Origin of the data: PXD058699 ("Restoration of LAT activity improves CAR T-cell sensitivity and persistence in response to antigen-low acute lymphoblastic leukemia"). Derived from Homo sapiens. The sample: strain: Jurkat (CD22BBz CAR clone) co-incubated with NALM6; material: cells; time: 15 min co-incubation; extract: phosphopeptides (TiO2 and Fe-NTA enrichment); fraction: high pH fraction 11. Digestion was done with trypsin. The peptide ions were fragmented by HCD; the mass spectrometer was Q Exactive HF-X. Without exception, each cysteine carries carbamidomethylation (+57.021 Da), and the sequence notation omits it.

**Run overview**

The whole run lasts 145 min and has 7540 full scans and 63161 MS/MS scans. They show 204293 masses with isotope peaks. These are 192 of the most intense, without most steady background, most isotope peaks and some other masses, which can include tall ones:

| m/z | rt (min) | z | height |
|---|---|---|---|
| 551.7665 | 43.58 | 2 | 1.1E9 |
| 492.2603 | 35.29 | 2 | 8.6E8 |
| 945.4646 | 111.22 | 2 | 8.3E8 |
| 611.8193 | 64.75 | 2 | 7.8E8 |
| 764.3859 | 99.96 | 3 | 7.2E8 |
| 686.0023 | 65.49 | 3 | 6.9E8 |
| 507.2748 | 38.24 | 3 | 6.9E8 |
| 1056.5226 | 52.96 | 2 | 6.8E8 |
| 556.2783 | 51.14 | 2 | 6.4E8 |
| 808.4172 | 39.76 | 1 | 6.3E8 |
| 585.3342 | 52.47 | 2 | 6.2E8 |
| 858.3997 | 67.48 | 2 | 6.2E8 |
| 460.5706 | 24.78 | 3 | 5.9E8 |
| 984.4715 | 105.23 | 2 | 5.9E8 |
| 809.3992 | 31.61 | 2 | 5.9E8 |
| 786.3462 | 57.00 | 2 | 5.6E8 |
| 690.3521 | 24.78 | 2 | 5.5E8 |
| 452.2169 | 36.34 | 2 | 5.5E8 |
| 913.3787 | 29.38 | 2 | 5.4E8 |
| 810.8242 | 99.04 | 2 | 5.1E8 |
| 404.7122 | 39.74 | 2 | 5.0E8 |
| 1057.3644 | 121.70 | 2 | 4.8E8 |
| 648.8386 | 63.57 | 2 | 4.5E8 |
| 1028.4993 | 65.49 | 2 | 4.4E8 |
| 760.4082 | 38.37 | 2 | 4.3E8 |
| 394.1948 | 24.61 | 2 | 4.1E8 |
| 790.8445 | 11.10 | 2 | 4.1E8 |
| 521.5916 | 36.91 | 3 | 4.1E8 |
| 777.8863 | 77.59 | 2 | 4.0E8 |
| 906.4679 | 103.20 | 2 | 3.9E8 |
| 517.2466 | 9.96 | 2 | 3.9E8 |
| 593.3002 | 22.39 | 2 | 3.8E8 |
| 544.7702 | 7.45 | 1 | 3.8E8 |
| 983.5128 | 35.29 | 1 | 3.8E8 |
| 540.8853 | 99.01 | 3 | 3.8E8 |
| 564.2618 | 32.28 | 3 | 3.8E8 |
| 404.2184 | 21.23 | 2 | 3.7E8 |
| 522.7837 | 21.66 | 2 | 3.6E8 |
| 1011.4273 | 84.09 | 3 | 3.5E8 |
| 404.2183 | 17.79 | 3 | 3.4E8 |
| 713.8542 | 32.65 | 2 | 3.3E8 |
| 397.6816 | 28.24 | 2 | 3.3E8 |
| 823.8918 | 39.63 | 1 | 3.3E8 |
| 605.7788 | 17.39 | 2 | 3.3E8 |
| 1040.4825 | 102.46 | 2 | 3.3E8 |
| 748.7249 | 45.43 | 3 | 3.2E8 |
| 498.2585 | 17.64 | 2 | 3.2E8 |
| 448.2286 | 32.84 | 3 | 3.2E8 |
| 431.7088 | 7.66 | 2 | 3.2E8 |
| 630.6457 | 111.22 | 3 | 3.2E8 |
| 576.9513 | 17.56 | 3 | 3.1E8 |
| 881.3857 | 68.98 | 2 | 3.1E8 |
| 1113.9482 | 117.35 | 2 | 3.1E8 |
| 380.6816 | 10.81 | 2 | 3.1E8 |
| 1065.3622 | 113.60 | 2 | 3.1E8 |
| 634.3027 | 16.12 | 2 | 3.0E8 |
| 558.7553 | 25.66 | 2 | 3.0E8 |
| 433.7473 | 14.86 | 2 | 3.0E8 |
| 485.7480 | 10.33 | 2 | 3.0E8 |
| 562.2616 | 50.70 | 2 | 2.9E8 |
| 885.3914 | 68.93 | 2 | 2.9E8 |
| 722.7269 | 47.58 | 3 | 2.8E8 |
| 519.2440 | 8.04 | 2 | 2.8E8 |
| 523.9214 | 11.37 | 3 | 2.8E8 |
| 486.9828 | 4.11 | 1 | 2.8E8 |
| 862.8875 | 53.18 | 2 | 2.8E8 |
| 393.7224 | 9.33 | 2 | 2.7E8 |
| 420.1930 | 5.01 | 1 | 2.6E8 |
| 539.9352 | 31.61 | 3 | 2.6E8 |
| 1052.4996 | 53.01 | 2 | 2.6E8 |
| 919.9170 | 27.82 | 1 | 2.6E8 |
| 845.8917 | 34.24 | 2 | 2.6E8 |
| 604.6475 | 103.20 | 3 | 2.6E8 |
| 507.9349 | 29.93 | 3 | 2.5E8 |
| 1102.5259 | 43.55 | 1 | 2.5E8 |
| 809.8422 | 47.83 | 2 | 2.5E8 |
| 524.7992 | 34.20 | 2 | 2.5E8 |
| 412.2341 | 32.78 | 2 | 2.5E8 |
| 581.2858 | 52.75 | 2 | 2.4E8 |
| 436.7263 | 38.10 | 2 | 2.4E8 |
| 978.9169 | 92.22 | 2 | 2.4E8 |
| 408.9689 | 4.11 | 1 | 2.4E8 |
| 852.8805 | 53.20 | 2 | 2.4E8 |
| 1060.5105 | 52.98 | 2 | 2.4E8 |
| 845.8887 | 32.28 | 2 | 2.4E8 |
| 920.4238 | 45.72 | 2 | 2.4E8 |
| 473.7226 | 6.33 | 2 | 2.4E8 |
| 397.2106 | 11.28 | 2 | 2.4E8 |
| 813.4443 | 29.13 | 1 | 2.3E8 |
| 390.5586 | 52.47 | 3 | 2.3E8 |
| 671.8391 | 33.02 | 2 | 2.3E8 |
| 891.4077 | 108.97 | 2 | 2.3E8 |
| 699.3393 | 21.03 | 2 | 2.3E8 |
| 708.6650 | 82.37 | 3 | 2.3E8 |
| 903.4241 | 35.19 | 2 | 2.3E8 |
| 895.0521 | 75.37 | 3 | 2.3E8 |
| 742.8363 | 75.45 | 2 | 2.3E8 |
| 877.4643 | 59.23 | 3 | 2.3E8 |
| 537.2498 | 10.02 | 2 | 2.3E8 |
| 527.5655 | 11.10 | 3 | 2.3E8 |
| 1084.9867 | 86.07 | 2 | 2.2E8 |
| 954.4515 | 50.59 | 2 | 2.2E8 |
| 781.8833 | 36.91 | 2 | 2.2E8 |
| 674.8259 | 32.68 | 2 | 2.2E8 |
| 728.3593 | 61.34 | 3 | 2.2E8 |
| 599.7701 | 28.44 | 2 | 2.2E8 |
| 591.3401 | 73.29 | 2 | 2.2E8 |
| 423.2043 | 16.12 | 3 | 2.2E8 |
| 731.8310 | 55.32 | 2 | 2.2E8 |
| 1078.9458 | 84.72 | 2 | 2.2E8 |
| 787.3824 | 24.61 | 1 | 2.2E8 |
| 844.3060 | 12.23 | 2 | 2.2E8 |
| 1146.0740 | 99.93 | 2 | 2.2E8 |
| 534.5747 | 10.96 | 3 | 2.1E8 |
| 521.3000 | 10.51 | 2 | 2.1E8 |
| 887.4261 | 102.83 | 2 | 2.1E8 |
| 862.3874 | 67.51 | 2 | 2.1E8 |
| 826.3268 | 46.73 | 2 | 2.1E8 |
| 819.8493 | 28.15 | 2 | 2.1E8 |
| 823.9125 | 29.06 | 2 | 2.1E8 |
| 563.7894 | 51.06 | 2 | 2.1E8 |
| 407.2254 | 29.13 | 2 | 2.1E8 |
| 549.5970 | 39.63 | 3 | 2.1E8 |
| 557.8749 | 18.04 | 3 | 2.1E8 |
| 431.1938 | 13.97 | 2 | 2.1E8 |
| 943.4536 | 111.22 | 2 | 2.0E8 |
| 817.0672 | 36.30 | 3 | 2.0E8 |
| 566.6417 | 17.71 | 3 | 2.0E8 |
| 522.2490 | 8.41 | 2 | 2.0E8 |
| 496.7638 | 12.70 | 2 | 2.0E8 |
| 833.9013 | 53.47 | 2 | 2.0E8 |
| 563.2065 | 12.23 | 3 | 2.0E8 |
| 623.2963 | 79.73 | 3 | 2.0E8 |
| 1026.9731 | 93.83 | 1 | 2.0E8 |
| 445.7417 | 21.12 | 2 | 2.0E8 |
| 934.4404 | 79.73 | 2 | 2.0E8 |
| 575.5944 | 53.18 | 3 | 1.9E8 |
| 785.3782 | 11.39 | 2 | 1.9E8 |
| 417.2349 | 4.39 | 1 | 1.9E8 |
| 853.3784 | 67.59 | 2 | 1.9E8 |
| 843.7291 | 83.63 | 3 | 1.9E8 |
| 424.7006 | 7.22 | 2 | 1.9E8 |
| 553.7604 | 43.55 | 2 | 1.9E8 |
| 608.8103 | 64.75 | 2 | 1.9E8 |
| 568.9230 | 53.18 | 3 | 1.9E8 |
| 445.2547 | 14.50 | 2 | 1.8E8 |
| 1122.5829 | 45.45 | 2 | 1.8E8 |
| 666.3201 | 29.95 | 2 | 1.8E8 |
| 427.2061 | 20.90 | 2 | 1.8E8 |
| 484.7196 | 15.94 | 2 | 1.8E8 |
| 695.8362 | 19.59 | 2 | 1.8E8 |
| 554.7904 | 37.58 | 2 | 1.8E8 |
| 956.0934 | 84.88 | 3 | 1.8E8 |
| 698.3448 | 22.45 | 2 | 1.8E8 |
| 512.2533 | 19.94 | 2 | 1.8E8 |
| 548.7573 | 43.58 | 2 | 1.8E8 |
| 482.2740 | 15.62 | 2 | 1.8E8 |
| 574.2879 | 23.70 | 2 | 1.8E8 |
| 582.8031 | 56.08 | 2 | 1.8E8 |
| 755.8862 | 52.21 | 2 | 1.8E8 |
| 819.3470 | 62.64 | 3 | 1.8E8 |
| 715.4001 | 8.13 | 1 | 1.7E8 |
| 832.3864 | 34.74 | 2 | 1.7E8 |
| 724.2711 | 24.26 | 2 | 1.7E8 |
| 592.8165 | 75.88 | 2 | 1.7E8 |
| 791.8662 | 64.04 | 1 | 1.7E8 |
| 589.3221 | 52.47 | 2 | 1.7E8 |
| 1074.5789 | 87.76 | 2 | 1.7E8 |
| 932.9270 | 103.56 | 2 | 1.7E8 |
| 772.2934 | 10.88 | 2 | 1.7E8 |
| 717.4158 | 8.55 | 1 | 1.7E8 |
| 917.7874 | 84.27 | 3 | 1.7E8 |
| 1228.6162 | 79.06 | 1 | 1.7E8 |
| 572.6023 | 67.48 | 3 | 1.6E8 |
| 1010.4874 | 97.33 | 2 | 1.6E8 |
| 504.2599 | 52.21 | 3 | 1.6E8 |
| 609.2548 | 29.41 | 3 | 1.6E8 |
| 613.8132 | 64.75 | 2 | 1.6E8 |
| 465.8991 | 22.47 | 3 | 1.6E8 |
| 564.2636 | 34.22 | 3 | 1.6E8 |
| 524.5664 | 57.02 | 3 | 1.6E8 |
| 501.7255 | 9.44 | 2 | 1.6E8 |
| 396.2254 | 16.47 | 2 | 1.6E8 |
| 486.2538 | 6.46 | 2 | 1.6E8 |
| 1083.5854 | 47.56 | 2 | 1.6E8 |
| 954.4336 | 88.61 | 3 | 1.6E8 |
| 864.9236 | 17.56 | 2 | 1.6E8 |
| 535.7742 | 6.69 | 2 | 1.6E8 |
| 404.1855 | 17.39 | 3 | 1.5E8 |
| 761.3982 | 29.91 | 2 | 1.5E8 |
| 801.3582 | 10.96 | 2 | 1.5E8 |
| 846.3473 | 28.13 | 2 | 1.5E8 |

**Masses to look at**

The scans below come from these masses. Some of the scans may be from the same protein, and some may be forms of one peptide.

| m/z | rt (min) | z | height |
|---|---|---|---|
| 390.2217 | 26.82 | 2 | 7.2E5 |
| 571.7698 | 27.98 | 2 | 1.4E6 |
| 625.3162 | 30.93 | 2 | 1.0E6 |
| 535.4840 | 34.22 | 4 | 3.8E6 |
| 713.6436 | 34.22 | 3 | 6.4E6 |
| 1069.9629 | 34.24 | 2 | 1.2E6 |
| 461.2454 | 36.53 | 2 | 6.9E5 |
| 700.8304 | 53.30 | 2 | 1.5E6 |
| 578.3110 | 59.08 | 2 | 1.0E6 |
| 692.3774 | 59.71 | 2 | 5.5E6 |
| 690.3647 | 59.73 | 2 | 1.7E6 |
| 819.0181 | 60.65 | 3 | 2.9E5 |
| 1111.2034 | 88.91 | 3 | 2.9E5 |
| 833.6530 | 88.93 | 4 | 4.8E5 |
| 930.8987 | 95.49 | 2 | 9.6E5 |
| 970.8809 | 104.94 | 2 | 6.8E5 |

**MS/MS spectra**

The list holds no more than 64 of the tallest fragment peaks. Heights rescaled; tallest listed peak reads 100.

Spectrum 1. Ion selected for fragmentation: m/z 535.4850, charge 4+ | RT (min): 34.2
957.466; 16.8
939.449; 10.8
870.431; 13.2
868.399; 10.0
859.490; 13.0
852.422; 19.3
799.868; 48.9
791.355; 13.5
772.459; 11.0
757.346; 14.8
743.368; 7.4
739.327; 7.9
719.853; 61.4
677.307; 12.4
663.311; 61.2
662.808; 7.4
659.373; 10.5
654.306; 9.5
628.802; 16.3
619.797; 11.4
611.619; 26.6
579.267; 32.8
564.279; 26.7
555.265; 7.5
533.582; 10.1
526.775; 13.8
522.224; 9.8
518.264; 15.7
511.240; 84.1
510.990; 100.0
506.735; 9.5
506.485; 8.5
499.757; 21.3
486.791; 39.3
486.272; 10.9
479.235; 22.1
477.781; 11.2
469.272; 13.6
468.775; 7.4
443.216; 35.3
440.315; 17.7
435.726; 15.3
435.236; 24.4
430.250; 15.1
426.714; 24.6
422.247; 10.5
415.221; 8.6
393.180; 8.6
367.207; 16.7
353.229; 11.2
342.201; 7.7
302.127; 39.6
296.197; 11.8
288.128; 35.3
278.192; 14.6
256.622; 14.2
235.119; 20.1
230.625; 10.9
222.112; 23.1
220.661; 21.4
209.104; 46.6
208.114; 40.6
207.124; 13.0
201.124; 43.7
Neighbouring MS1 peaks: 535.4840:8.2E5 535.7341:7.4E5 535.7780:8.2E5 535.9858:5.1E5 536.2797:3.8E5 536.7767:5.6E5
Identified fragments: 278.192 [y(2)] | 440.315 [y(3)] | 220.661 [y(3)++] | 342.201 [y(5)++] | 435.236 [y(7)++] | 499.757 [y(8)++] | 564.279 [y(9)++] | 628.802 [y(10)++] | 209.104 [b(2)] | 443.216 [b(4)] | 222.112 [b(4)++] | 302.127 [b(5)++] | 619.797 [y(10)-H2O++] | 663.311 [y(11)-H3PO4++] | 719.853 [y(12)-H3PO4++] | 799.868 [y(13)-H3PO4++] | 868.399 [y(14)-H3PO4++] | 393.180 [b(7)-H3PO4++] | 522.224 [b(9)-H3PO4++] | 415.221 [a(4)] | 510.990 [prec-H3PO4++++] | 207.124 [internal PH-CO] | 235.119 [internal PH] | 511.240 [prec-H3PO4++++ isotope]
ID: HAPHCLS[Phospho]EEEGEQDR[Label:13C(6)]PR[Label:13C(6)]
Certainty: 99%
Source protein: DnaJ homolog subfamily B member 6 (DNAJB6, O75190)

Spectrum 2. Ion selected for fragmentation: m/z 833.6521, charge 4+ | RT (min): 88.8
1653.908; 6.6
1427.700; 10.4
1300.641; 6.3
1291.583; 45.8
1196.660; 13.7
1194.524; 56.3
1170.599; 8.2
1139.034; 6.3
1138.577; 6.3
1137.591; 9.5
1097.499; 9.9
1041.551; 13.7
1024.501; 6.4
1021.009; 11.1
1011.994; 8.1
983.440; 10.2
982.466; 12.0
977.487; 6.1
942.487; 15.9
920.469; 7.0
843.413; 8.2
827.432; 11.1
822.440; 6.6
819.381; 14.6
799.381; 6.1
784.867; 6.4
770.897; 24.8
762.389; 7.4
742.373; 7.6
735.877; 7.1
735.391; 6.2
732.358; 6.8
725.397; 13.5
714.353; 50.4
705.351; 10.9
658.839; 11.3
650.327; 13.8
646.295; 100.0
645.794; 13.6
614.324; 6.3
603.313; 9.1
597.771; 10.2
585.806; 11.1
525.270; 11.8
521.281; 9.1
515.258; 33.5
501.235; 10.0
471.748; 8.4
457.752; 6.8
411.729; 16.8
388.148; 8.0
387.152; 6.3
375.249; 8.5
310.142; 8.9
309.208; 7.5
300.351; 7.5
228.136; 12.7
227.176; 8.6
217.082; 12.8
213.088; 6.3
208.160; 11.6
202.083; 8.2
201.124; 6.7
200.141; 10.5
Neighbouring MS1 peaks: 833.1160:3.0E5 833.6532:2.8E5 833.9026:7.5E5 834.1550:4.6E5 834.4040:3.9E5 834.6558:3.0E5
Identified fragments: 208.160 [y(2)] | 309.208 [y(3)] | 603.313 [y(5)] | 732.358 [y(6)] | 819.381 [y(7)] | 982.466 [y(8)] | 1194.524 [y(10)] | 597.771 [y(10)++] | 1291.583 [y(11)] | 646.295 [y(11)++] | 742.373 [b(6)] | 843.413 [b(7)] | 942.487 [b(8)] | 471.748 [b(8)++] | 1041.551 [b(9)] | 521.281 [b(9)++] | 1170.599 [b(10)] | 585.806 [b(10)++] | 650.327 [b(11)++] | 1427.700 [b(12)] | 714.353 [b(12)++] | 770.897 [b(13)++] | 827.432 [b(14)++] | 920.469 [b(16)++] | 977.487 [b(17)++] | 1021.009 [b(18)++] | 1300.641 [b(23)++] | 705.351 [b(12)-H2O++] | 762.389 [b(13)-NH3++] | 1011.994 [b(18)-H2O++] | 201.124 [internal TV] | 202.083 [internal NS] | 213.088 [internal PD] | 217.082 [internal SE] | 227.176 [internal II] | 310.142 [internal PPD] | 387.152 [internal EEQ] | 388.148 [internal GENS]
ID: K[Label:2H(4)]DIDHETVVEEQIIGENSPPDYSEYMTGK[Label:2H(4)]
Certainty: 99%
Source protein: Transcriptional repressor protein YY1 (YY1, P25490)

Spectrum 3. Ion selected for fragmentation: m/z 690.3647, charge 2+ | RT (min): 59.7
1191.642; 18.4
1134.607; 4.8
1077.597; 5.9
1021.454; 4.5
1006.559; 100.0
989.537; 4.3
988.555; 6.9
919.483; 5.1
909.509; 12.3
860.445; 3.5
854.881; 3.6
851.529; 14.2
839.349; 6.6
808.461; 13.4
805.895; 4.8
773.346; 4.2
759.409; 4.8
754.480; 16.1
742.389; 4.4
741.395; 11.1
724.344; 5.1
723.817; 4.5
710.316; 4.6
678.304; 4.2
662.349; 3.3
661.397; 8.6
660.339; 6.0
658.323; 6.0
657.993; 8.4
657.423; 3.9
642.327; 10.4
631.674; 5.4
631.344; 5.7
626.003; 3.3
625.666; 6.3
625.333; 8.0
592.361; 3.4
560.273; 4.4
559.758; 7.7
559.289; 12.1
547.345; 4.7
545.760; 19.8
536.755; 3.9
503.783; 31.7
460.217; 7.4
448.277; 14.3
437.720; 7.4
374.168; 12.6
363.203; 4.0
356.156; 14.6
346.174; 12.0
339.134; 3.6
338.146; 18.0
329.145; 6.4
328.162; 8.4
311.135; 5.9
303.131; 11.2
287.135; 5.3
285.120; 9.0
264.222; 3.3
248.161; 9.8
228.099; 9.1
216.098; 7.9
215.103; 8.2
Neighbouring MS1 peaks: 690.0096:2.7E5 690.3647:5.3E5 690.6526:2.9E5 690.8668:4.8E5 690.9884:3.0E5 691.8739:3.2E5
Identified fragments: 248.161 [y(2)] | 448.277 [y(4)] | 547.345 [y(5)] | 661.397 [y(6)] | 808.461 [y(7)] | 909.509 [y(8)] | 1006.559 [y(9)] | 503.783 [y(9)++] | 1077.597 [y(10)] | 1191.642 [y(12)] | 303.131 [b(4)] | 374.168 [b(5)] | 988.555 [y(9)-H2O] | 989.537 [y(9)-NH3] | 228.099 [b(3)-H2O] | 285.120 [b(4)-H2O] | 356.156 [b(5)-H2O] | 346.174 [a(5)] | 216.098 [internal TGG] | 287.135 [internal TGGA] | 460.217 [internal PTFN] | 559.289 [internal PTFNV] | 660.339 [internal PTFNVT]
ID: STGGAPTFNVTVTK
Certainty: 99%
Source protein: Profilin-1 (PFN1, P07737)

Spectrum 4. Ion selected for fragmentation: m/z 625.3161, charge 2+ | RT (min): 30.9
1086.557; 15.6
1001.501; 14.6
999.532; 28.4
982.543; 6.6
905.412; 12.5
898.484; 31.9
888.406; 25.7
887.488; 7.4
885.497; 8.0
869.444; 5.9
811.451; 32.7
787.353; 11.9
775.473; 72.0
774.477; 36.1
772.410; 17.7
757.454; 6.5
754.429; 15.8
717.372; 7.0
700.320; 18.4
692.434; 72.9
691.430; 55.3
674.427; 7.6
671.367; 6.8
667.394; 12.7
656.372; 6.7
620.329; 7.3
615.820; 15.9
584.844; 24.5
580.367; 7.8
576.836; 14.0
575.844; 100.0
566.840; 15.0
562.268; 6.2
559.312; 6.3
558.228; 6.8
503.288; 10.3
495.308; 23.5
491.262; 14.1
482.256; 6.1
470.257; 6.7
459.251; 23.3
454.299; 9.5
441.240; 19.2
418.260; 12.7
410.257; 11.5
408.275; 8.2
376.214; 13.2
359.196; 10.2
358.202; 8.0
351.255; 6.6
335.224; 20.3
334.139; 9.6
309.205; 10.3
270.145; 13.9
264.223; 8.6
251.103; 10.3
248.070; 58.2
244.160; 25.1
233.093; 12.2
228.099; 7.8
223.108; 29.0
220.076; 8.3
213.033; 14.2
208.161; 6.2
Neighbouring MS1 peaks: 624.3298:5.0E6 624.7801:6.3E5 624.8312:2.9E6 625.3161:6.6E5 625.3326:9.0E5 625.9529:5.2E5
Identified fragments: 208.161 [y(2)] | 309.205 [y(3)] | 410.257 [y(4)] | 580.367 [y(6)] | 667.394 [y(7)] | 754.429 [y(8)] | 811.451 [y(9)] | 898.484 [y(10)] | 999.532 [y(11)] | 1086.557 [y(12)] | 251.103 [b(2)] | 491.262 [y(11)-H2O++] | 233.093 [b(2)-H2O] | 334.139 [b(3)-H2O] | 223.108 [a(2)] | 359.196 [internal SGLT]
ID: YSTSGSSGLTTGK[Label:2H(4)]
Certainty: 99%
Source protein: MICOS complex subunit MIC60 (IMMT, Q16891)

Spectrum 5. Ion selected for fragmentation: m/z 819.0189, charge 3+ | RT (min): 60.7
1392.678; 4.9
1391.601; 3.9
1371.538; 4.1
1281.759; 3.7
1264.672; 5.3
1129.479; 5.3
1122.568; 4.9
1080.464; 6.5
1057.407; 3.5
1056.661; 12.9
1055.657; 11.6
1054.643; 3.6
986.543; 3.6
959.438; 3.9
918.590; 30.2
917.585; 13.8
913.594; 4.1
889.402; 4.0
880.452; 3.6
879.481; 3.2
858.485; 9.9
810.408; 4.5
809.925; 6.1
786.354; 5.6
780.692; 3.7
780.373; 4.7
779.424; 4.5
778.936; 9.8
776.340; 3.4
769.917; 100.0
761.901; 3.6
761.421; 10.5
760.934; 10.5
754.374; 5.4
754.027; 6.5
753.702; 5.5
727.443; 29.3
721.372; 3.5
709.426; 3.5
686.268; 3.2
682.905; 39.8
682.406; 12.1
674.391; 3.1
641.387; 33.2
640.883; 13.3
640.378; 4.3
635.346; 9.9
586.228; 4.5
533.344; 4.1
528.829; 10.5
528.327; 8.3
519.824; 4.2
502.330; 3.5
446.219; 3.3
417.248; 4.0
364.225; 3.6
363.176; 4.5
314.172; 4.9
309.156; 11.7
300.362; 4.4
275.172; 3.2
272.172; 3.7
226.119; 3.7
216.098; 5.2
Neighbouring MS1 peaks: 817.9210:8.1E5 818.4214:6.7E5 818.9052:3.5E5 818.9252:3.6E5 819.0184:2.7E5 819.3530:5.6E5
Identified fragments: 502.330 [y(4)] | 727.443 [y(6)] | 364.225 [y(6)++] | 858.485 [y(7)] | 986.543 [y(8)] | 709.426 [y(6)-H2O] | 446.219 [b(4)-NH3] | 776.340 [b(7)-H3PO4] | 586.228 [b(10)-H3PO4++] | 1371.538 [b(12)-H3PO4] | 686.268 [b(12)-H3PO4++] | 786.354 [prec-H3PO4+++]
ID: K[Label:2H(4)]NESS[Phospho]DEIS[Phospho]DAEQMPQHTLK[Label:2H(4)]
Certainty: 65%
Lower-ranked matches: K[Label:2H(4)]NES[Phospho]SDEIS[Phospho]DAEQMPQHTLK[Label:2H(4)], 25%
Same sequence; the site is what is uncertain.
Source protein: Chromodomain-helicase-DNA-binding protein 9 (CHD9, Q3L8U1)

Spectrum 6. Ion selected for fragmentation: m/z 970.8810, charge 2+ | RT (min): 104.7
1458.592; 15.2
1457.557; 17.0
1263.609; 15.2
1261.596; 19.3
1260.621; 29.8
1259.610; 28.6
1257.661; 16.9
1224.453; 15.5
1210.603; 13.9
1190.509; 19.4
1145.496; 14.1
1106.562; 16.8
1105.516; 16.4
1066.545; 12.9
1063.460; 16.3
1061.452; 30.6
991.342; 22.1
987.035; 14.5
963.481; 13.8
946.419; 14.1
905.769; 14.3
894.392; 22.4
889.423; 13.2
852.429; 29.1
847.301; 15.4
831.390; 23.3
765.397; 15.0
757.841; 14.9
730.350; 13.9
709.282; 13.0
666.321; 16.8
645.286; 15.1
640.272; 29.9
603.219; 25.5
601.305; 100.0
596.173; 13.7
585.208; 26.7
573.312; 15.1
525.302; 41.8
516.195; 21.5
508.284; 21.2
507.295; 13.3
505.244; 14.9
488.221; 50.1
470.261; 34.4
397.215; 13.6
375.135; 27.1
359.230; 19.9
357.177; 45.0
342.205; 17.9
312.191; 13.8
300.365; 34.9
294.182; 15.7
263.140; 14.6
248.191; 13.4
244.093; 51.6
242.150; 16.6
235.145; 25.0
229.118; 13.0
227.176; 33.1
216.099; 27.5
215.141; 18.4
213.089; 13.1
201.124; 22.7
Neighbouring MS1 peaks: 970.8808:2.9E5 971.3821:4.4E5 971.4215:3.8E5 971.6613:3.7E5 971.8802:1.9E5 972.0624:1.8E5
Identified fragments: 640.272 [y(5)] | 991.342 [y(8)] | 227.176 [b(2)] | 342.205 [b(3)] | 470.261 [b(4)] | 601.305 [b(5)] | 709.282 [y(6)-H3PO4] | 852.429 [b(8)-H3PO4] | 573.312 [a(5)]
ID: ILDQMPAT[Phospho]PSS[Phospho]PM[Oxidation]YVD
Certainty: 80%
Lower-ranked matches: ILDQMPAT[Phospho]PS[Phospho]SPM[Oxidation]YVD, 5%
Same sequence; the site is what is uncertain.
Source protein: Dual specificity mitogen-activated protein kinase kinase 4 (MAP2K4, P45985)

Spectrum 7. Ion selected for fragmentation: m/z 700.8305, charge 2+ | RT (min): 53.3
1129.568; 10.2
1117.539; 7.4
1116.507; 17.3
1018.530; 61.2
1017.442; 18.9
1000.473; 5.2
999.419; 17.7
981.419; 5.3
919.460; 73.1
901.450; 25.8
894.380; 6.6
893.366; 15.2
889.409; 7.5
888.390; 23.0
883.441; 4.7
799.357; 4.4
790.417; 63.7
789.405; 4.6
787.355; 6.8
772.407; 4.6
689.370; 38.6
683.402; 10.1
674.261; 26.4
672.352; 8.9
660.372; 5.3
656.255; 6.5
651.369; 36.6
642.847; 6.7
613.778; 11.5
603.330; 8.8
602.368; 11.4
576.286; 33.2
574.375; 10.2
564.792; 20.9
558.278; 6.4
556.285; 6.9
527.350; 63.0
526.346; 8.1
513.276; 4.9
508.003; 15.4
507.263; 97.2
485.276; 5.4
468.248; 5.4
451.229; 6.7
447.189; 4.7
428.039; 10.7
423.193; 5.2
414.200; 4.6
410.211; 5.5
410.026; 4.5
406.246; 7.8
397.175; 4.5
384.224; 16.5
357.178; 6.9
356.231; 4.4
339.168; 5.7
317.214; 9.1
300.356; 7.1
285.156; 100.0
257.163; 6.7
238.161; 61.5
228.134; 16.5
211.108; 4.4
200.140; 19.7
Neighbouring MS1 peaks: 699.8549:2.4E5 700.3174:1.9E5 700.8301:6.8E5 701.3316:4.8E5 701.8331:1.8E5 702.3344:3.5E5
Identified fragments: 238.161 [y(2)] | 410.211 [y(4)] | 507.263 [y(5)] | 674.261 [y(6)] | 787.355 [y(7)] | 888.390 [y(8)] | 1017.442 [y(9)] | 1116.507 [y(10)] | 285.156 [b(3)] | 384.224 [b(4)] | 513.276 [b(5)] | 576.286 [y(6)-H3PO4] | 656.255 [y(6)-H2O] | 689.370 [y(7)-H3PO4] | 790.417 [y(8)-H3PO4] | 919.460 [y(9)-H3PO4] | 999.419 [y(9)-H2O] | 1018.530 [y(10)-H3PO4] | 613.778 [y(11)-H2O++] | 257.163 [a(3)] | 356.231 [a(4)] | 485.276 [a(5)] | 200.140 [internal VQ-CO] | 228.134 [internal VQ] | 339.168 [internal QVE-H2O] | 357.178 [internal QVE]
ID: GVQVETIS[Phospho]PGDGR[Label:13C(6)]
Certainty: 99%
Source protein: Peptidyl-prolyl cis-trans isomerase FKBP1A (FKBP1A, P62942)

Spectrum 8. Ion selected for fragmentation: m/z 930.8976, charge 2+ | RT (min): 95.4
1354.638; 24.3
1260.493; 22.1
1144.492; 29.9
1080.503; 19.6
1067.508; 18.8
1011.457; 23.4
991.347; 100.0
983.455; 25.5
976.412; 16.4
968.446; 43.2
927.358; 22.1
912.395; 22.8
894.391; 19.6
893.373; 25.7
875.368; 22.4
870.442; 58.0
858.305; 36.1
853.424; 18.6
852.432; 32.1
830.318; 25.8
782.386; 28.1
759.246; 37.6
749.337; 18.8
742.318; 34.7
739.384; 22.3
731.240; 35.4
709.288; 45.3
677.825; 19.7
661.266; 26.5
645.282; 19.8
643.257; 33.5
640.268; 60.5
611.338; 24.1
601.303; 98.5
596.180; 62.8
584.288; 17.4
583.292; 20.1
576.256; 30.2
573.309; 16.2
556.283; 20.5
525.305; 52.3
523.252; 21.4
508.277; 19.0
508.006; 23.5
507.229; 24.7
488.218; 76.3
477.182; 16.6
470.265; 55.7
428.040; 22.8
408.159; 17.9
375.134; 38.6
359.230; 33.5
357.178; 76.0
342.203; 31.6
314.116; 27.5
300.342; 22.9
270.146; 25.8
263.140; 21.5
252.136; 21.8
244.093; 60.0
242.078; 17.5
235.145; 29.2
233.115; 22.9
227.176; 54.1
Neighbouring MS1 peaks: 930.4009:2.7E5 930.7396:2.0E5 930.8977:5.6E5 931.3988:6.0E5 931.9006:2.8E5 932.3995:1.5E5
Identified fragments: 233.115 [y(2)] | 640.268 [y(5)] | 991.347 [y(8)] | 1260.493 [y(11)] | 227.176 [b(2)] | 342.203 [b(3)] | 470.265 [b(4)] | 601.303 [b(5)] | 870.442 [b(8)] | 709.288 [y(6)-H3PO4] | 893.373 [y(8)-H3PO4] | 927.358 [y(8)-CH4SO] | 583.292 [b(5)-H2O] | 852.432 [b(8)-H2O] | 853.424 [b(8)-NH3] | 573.309 [a(5)] | 252.136 [internal PAT-H2O] | 270.146 [internal PAT] | 357.178 [internal LDQ] | 375.134 [internal DQM] | 408.159 [internal PM[Oxidation]Y] | 488.218 [internal LDQM] | 507.229 [internal PM[Oxidation]YV] | 596.180 [internal PSS[Phospho]PM[Oxidation]] | 759.246 [internal PSS[Phospho]PM[Oxidation]Y]
ID: ILDQMPATPSS[Phospho]PM[Oxidation]YVD
Certainty: 95%
Source protein: Dual specificity mitogen-activated protein kinase kinase 4 (MAP2K4, P45985)

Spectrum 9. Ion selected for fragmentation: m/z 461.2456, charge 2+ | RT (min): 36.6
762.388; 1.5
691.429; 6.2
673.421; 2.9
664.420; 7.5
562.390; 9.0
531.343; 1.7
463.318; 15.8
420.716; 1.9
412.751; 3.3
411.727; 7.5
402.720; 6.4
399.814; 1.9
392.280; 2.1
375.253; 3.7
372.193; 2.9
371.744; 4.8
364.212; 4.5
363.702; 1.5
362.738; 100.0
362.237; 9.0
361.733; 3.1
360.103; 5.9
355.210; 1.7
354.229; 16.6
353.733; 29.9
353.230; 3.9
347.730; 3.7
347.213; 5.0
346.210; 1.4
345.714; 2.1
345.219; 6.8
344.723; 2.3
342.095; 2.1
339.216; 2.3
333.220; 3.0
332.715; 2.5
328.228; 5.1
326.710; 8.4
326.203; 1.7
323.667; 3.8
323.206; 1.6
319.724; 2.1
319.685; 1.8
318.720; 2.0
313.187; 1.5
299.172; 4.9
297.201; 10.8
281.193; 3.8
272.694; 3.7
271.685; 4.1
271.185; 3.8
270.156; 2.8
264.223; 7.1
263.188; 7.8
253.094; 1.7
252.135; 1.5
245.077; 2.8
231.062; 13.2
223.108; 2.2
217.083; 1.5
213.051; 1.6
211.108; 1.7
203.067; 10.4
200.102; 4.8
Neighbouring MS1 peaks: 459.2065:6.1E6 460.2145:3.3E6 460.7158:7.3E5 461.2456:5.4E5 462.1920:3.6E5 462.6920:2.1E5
Identified fragments: 264.223 [y(2)] | 392.280 [y(3)] | 463.318 [y(4)] | 562.390 [y(5)] | 691.429 [y(6)] | 231.062 [b(2)] | 360.103 [b(3)] | 375.253 [y(3)-NH3] | 673.421 [y(6)-H2O] | 213.051 [b(2)-H2O] | 342.095 [b(3)-H2O] | 203.067 [a(2)]
ID: DDEVAQLK[Label:2H(4)]
Certainty: 99%
Source protein: L-lactate dehydrogenase B chain (LDHB, P07195)

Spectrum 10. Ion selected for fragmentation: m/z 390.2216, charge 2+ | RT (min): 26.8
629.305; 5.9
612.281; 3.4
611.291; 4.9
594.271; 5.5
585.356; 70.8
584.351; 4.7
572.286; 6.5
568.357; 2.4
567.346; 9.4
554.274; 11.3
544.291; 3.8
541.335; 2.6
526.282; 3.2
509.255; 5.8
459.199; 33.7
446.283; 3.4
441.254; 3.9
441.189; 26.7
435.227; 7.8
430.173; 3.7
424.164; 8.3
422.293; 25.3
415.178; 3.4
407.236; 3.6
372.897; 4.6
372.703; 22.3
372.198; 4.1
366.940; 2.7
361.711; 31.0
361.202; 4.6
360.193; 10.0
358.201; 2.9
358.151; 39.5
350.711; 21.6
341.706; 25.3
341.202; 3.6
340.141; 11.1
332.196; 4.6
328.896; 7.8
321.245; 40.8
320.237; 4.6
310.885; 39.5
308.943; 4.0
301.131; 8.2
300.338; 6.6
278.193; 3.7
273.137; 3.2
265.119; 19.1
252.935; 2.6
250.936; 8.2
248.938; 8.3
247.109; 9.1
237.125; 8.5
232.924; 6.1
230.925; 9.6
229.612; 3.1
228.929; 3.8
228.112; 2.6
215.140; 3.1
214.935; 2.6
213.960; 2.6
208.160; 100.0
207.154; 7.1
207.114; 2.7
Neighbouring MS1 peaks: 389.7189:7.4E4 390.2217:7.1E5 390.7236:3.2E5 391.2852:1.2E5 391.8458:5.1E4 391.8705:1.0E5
Identified fragments: 208.160 [y(2)] | 321.245 [y(3)] | 422.293 [y(4)] | 585.356 [y(5)] | 361.711 [y(6)++] | 358.151 [b(3)] | 459.199 [b(4)] | 572.286 [b(5)] | 629.305 [b(6)] | 567.346 [y(5)-H2O] | 340.141 [b(3)-H2O] | 441.189 [b(4)-H2O] | 554.274 [b(5)-H2O] | 611.291 [b(6)-H2O] | 544.291 [a(5)] | 215.140 [internal TI] | 237.125 [internal YT-CO] | 247.109 [internal YT-H2O] | 265.119 [internal YT] | 273.137 [internal HY-CO] | 301.131 [internal HY] | 435.227 [internal YTIG]
ID: GHYTIGK[Label:2H(4)]
Certainty: 99%
Source protein: Tubulin alpha-1A chain (TUBA1A, Q71U36) (or a close relative)

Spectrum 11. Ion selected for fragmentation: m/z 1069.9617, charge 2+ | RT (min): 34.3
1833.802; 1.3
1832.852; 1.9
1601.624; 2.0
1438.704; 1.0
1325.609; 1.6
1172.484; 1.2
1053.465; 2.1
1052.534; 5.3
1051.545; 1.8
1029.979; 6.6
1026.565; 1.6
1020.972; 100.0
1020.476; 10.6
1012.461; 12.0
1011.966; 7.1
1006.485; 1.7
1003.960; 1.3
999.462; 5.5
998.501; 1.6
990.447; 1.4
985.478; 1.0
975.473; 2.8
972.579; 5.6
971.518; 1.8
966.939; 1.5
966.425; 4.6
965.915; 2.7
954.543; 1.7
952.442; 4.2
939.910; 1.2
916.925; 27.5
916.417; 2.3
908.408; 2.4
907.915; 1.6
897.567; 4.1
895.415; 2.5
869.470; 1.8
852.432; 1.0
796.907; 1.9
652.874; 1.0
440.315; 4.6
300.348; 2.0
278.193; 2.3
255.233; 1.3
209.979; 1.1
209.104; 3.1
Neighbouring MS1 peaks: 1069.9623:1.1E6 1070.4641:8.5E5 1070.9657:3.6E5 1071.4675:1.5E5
The same neutral mass as scan 1, at another charge and at about the same time. The peaks in common include scan 1's b(2), y(2) and y(3).
Identified fragments: 278.193 [y(2)] | 440.315 [y(3)] | 869.470 [y(7)] | 998.501 [y(8)] | 965.915 [y(15)++] | 209.104 [b(2)] | 852.432 [y(7)-NH3] | 1325.609 [y(11)-H3PO4] | 1438.704 [y(12)-H3PO4] | 1832.852 [y(15)-H3PO4] | 916.925 [y(15)-H3PO4++] | 952.442 [y(16)-H3PO4++] | 1172.484 [b(10)-H3PO4] | 1601.624 [b(14)-H3PO4] | 1020.972 [prec-H3PO4++] | 966.425 [y(15)++ isotope]
ID: HAPHCLS[Phospho]EEEGEQDR[Label:13C(6)]PR[Label:13C(6)]
Certainty: 99%
Source protein: DnaJ homolog subfamily B member 6 (DNAJB6, O75190)

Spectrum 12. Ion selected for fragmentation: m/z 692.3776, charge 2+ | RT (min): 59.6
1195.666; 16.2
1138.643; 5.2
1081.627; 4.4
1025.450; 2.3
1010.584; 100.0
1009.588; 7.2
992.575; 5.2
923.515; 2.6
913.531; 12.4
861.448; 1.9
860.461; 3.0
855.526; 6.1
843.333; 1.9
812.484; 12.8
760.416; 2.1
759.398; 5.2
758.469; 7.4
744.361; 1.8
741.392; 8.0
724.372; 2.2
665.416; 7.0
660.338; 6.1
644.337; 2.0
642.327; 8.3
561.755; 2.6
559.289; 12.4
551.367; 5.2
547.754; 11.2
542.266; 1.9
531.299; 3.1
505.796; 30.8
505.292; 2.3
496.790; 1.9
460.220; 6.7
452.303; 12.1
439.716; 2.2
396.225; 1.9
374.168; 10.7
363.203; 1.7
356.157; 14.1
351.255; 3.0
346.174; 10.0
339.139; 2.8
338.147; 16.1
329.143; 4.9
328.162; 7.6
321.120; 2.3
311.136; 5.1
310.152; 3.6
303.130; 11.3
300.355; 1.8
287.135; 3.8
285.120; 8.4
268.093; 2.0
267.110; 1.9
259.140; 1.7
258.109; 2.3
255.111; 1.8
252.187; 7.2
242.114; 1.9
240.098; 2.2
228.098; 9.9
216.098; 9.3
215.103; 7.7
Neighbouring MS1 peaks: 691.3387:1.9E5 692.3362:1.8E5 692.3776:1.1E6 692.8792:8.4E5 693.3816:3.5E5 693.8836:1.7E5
Relative to scan 3, this peptide measures about 4.03 Da heavier. The peaks in common include that scan's b(4) and b(5). Shifted by that mass: scan 3's y(2) to 252.187, y(4) to 452.303, y(5) to 551.367, y(6) to 665.416, y(7) to 812.484.
Identified fragments: 252.187 [y(2)] | 351.255 [y(3)] | 452.303 [y(4)] | 551.367 [y(5)] | 665.416 [y(6)] | 812.484 [y(7)] | 913.531 [y(8)] | 1010.584 [y(9)] | 505.796 [y(9)++] | 1081.627 [y(10)] | 1138.643 [y(11)] | 1195.666 [y(12)] | 303.130 [b(4)] | 374.168 [b(5)] | 992.575 [y(9)-H2O] | 496.790 [y(9)-H2O++] | 228.098 [b(3)-H2O] | 285.120 [b(4)-H2O] | 356.157 [b(5)-H2O] | 346.174 [a(5)] | 216.098 [internal TGG] | 287.135 [internal TGGA] | 460.220 [internal PTFN] | 559.289 [internal PTFNV] | 660.338 [internal PTFNVT]
ID: STGGAPTFNVTVTK[Label:2H(4)]
Certainty: 99%
Source protein: Profilin-1 (PFN1, P07737)

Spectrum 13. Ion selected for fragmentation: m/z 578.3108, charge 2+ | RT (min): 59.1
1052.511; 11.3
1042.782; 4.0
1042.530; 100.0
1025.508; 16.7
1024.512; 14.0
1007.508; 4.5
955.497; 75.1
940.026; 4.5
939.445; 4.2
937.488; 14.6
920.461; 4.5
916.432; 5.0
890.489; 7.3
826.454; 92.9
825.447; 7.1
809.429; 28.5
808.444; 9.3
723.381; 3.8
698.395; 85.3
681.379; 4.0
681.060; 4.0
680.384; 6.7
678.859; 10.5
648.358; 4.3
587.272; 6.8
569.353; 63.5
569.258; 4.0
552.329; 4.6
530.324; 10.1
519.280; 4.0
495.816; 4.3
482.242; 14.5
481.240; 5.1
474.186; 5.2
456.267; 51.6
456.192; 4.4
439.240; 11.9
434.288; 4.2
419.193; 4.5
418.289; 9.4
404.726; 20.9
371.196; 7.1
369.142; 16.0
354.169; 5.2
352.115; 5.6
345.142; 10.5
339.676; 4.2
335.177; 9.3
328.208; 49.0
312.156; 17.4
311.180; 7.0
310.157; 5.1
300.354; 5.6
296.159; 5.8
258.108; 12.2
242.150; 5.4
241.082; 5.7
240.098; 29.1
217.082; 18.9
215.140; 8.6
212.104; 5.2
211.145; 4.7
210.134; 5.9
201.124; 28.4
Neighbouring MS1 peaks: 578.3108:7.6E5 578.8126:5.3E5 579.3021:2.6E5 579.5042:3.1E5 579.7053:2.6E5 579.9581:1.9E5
Identified fragments: 328.208 [y(2)] | 456.267 [y(3)] | 569.353 [y(4)] | 698.395 [y(5)] | 826.454 [y(6)] | 955.497 [y(7)] | 1042.530 [y(8)] | 201.124 [b(2)] | 587.272 [b(5)] | 311.180 [y(2)-NH3] | 439.240 [y(3)-NH3] | 552.329 [y(4)-NH3] | 680.384 [y(5)-H2O] | 808.444 [y(6)-H2O] | 809.429 [y(6)-NH3] | 404.726 [y(6)-H2O++] | 937.488 [y(7)-H2O] | 1024.512 [y(8)-H2O] | 1025.508 [y(8)-NH3] | 312.156 [b(3)-H2O] | 569.258 [b(5)-H2O] | 217.082 [internal SE] | 240.098 [internal EQ-H2O] | 242.150 [internal LQ] | 258.108 [internal EQ] | 345.142 [internal SEQ] | 371.196 [internal QEL] | 474.186 [internal SEQE]
ID: LSEQELQFR[Label:13C(6)]
Certainty: 99%
Source protein: MICOS complex subunit MIC60 (IMMT, Q16891)

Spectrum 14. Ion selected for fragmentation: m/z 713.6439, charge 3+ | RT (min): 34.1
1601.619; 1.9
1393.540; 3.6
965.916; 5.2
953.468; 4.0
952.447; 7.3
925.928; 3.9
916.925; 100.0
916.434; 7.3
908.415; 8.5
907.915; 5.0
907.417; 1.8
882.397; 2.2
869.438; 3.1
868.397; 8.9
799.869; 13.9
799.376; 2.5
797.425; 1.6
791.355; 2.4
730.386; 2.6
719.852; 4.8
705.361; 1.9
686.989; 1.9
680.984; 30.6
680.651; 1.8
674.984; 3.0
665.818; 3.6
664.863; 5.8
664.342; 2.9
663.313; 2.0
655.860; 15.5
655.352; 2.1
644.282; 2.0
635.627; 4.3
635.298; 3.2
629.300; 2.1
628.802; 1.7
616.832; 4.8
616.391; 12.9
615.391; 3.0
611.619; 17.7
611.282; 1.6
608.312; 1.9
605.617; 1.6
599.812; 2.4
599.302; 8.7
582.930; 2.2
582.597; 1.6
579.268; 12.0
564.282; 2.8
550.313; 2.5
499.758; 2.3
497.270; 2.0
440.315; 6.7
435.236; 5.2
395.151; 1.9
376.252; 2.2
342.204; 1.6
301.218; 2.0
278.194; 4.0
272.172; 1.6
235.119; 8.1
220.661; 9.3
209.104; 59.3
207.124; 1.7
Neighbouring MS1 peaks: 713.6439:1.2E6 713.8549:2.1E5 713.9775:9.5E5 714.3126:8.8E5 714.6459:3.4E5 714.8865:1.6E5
Same neutral mass as scan 1, at another charge and at about the same time. Shared peaks include scan 1's y(2), y(3), y(3)++, y(5)++, y(7)++, y(8)++, y(9)++ and y(10)++.
Identified fragments: 278.194 [y(2)] | 440.315 [y(3)] | 220.661 [y(3)++] | 342.204 [y(5)++] | 435.236 [y(7)++] | 499.758 [y(8)++] | 564.282 [y(9)++] | 628.802 [y(10)++] | 965.916 [y(15)++] | 644.282 [y(15)+++] | 209.104 [b(2)] | 663.313 [y(11)-H3PO4++] | 719.852 [y(12)-H3PO4++] | 799.869 [y(13)-H3PO4++] | 868.397 [y(14)-H3PO4++] | 916.925 [y(15)-H3PO4++] | 952.447 [y(16)-H3PO4++] | 680.984 [prec-H3PO4+++] | 207.124 [internal PH-CO] | 235.119 [internal PH] | 395.151 [internal PHC] | 629.300 [y(10)++ isotope]
ID: HAPHCLS[Phospho]EEEGEQDR[Label:13C(6)]PR[Label:13C(6)]
Certainty: 99%
Source protein: DnaJ homolog subfamily B member 6 (DNAJB6, O75190)

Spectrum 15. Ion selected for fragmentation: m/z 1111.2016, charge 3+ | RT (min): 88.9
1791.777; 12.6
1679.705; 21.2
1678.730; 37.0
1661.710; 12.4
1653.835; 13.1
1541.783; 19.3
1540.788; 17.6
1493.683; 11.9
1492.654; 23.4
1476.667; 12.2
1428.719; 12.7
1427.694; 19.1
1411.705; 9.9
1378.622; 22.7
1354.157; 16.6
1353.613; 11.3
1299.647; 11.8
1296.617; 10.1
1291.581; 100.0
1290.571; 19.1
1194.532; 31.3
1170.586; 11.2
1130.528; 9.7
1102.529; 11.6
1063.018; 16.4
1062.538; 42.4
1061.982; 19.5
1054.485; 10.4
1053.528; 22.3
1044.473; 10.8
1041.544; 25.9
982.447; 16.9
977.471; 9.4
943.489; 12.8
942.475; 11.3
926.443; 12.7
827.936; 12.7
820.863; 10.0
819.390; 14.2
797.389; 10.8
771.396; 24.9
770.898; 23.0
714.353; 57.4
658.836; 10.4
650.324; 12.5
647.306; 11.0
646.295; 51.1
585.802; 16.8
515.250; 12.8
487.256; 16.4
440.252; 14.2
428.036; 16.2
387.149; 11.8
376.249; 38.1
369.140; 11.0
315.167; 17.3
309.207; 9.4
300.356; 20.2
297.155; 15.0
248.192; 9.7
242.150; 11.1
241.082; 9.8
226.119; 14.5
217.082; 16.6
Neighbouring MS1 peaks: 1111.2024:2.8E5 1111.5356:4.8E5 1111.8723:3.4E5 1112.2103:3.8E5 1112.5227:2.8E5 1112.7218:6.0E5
Same neutral mass as scan 2, in a different charge state and at about the same time. Shared peaks include that scan's b(13)++, b(17)++, y(3), y(7), y(8), y(10), y(11) and y(11)++.
Identified fragments: 309.207 [y(3)] | 440.252 [y(4)] | 819.390 [y(7)] | 982.447 [y(8)] | 1194.532 [y(10)] | 1291.581 [y(11)] | 646.295 [y(11)++] | 1378.622 [y(12)] | 1492.654 [y(13)] | 1678.730 [y(15)] | 1791.777 [y(16)] | 942.475 [b(8)] | 1041.544 [b(9)] | 1170.586 [b(10)] | 585.802 [b(10)++] | 1299.647 [b(11)] | 650.324 [b(11)++] | 1427.694 [b(12)] | 714.353 [b(12)++] | 1540.788 [b(13)] | 770.898 [b(13)++] | 1653.835 [b(14)] | 977.471 [b(17)++] | 1661.710 [y(15)-NH3] | 217.082 [internal SE] | 242.150 [internal QI] | 369.140 [internal EEQ-H2O] | 387.149 [internal EEQ] | 771.396 [b(13)++ isotope] | 1541.783 [b(13) isotope]
ID: K[Label:2H(4)]DIDHETVVEEQIIGENSPPDYSEYMTGK[Label:2H(4)]
Certainty: 99%
Source protein: Transcriptional repressor protein YY1 (YY1, P25490)

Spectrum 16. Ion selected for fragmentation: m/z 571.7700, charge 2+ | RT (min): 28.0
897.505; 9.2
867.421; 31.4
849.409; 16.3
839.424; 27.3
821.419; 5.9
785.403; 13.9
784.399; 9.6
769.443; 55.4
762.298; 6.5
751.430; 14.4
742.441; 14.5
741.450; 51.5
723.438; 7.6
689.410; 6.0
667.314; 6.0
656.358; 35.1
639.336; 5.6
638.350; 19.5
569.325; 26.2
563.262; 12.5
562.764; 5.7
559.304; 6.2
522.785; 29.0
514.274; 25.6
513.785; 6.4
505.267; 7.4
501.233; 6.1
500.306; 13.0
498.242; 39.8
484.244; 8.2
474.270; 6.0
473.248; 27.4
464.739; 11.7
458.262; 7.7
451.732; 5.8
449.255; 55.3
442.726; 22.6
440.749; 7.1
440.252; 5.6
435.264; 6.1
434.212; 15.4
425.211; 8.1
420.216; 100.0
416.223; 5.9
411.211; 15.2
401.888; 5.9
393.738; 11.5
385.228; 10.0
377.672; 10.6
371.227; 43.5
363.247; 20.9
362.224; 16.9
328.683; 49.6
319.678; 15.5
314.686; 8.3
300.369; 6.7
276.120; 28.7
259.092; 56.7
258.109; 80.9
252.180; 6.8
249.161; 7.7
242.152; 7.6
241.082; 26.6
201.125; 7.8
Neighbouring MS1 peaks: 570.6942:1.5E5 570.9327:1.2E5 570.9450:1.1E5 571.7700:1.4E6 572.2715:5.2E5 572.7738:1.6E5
Identified fragments: 276.120 [y(2)] | 201.125 [b(2)] | 363.247 [b(3)] | 500.306 [b(4)] | 377.672 [b(6)++] | 867.421 [b(7)] | 434.212 [b(7)++] | 498.242 [b(8)++] | 258.109 [y(2)-H2O] | 259.092 [y(2)-NH3] | 569.325 [b(5)-H3PO4] | 656.358 [b(6)-H3PO4] | 328.683 [b(6)-H3PO4++] | 769.443 [b(7)-H3PO4] | 849.409 [b(7)-H2O] | 385.228 [b(7)-H3PO4++] | 425.211 [b(7)-H2O++] | 897.505 [b(8)-H3PO4] | 449.255 [b(8)-H3PO4++] | 839.424 [a(7)] | 522.785 [prec-H3PO4++] | 562.764 [prec-H2O++] | 563.262 [prec-NH3++] | 242.152 [internal IQ]
ID: SIR[Label:13C(6)]HS[Phospho]SIQE
Certainty: 95%
Lower-ranked matches: SIR[Label:13C(6)]HSS[Phospho]IQE, 5%
Same sequence; the site is what is uncertain.
Source protein: Interferon regulatory factor 4 (IRF4, Q15306)

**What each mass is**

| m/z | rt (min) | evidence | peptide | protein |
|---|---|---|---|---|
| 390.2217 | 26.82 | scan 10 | GHYTIGK[Label:2H(4)] | TUBA1A (or a close relative) |
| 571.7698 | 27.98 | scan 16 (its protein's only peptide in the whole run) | SIR[Label:13C(6)]HS[Phospho]SIQE (site uncertain) | IRF4 (rests on one peptide) |
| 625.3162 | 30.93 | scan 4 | YSTSGSSGLTTGK[Label:2H(4)] | IMMT |
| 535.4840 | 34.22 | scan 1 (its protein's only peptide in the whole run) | HAPHCLS[Phospho]EEEGEQDR[Label:13C(6)]PR[Label:13C(6)] | DNAJB6 (rests on one peptide) |
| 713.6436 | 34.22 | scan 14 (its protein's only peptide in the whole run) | HAPHCLS[Phospho]EEEGEQDR[Label:13C(6)]PR[Label:13C(6)] | DNAJB6 (rests on one peptide) |
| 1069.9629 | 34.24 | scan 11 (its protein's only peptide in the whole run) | HAPHCLS[Phospho]EEEGEQDR[Label:13C(6)]PR[Label:13C(6)] | DNAJB6 (rests on one peptide) |
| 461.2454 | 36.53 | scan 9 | DDEVAQLK[Label:2H(4)] | LDHB |
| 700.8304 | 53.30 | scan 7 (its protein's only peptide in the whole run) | GVQVETIS[Phospho]PGDGR[Label:13C(6)] | FKBP1A (rests on one peptide) |
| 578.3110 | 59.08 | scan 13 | LSEQELQFR[Label:13C(6)] | IMMT |
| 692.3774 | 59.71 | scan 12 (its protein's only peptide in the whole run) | STGGAPTFNVTVTK[Label:2H(4)] | PFN1 (rests on one peptide) |
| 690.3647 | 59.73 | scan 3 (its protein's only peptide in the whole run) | STGGAPTFNVTVTK | PFN1 (rests on one peptide) |
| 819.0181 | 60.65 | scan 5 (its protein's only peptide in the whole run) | K[Label:2H(4)]NESS[Phospho]DEIS[Phospho]DAEQMPQHTLK[Label:2H(4)] (site uncertain) | CHD9 (rests on one peptide) |
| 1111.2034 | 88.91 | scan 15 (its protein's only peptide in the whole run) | K[Label:2H(4)]DIDHETVVEEQIIGENSPPDYSEYMTGK[Label:2H(4)] | YY1 (rests on one peptide) |
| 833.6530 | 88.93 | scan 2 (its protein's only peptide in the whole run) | K[Label:2H(4)]DIDHETVVEEQIIGENSPPDYSEYMTGK[Label:2H(4)] | YY1 (rests on one peptide) |
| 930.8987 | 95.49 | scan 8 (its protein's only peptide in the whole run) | ILDQMPATPSS[Phospho]PM[Oxidation]YVD | MAP2K4 (rests on one peptide) |
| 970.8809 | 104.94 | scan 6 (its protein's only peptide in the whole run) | ILDQMPAT[Phospho]PSS[Phospho]PM[Oxidation]YVD (site uncertain) | MAP2K4 (rests on one peptide) |

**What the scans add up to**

- Scans 4 and 13: 2 peptides of MICOS complex subunit MIC60 (IMMT, Q16891). These scans cover residues 33-45 and 517-525 of its 758 residues.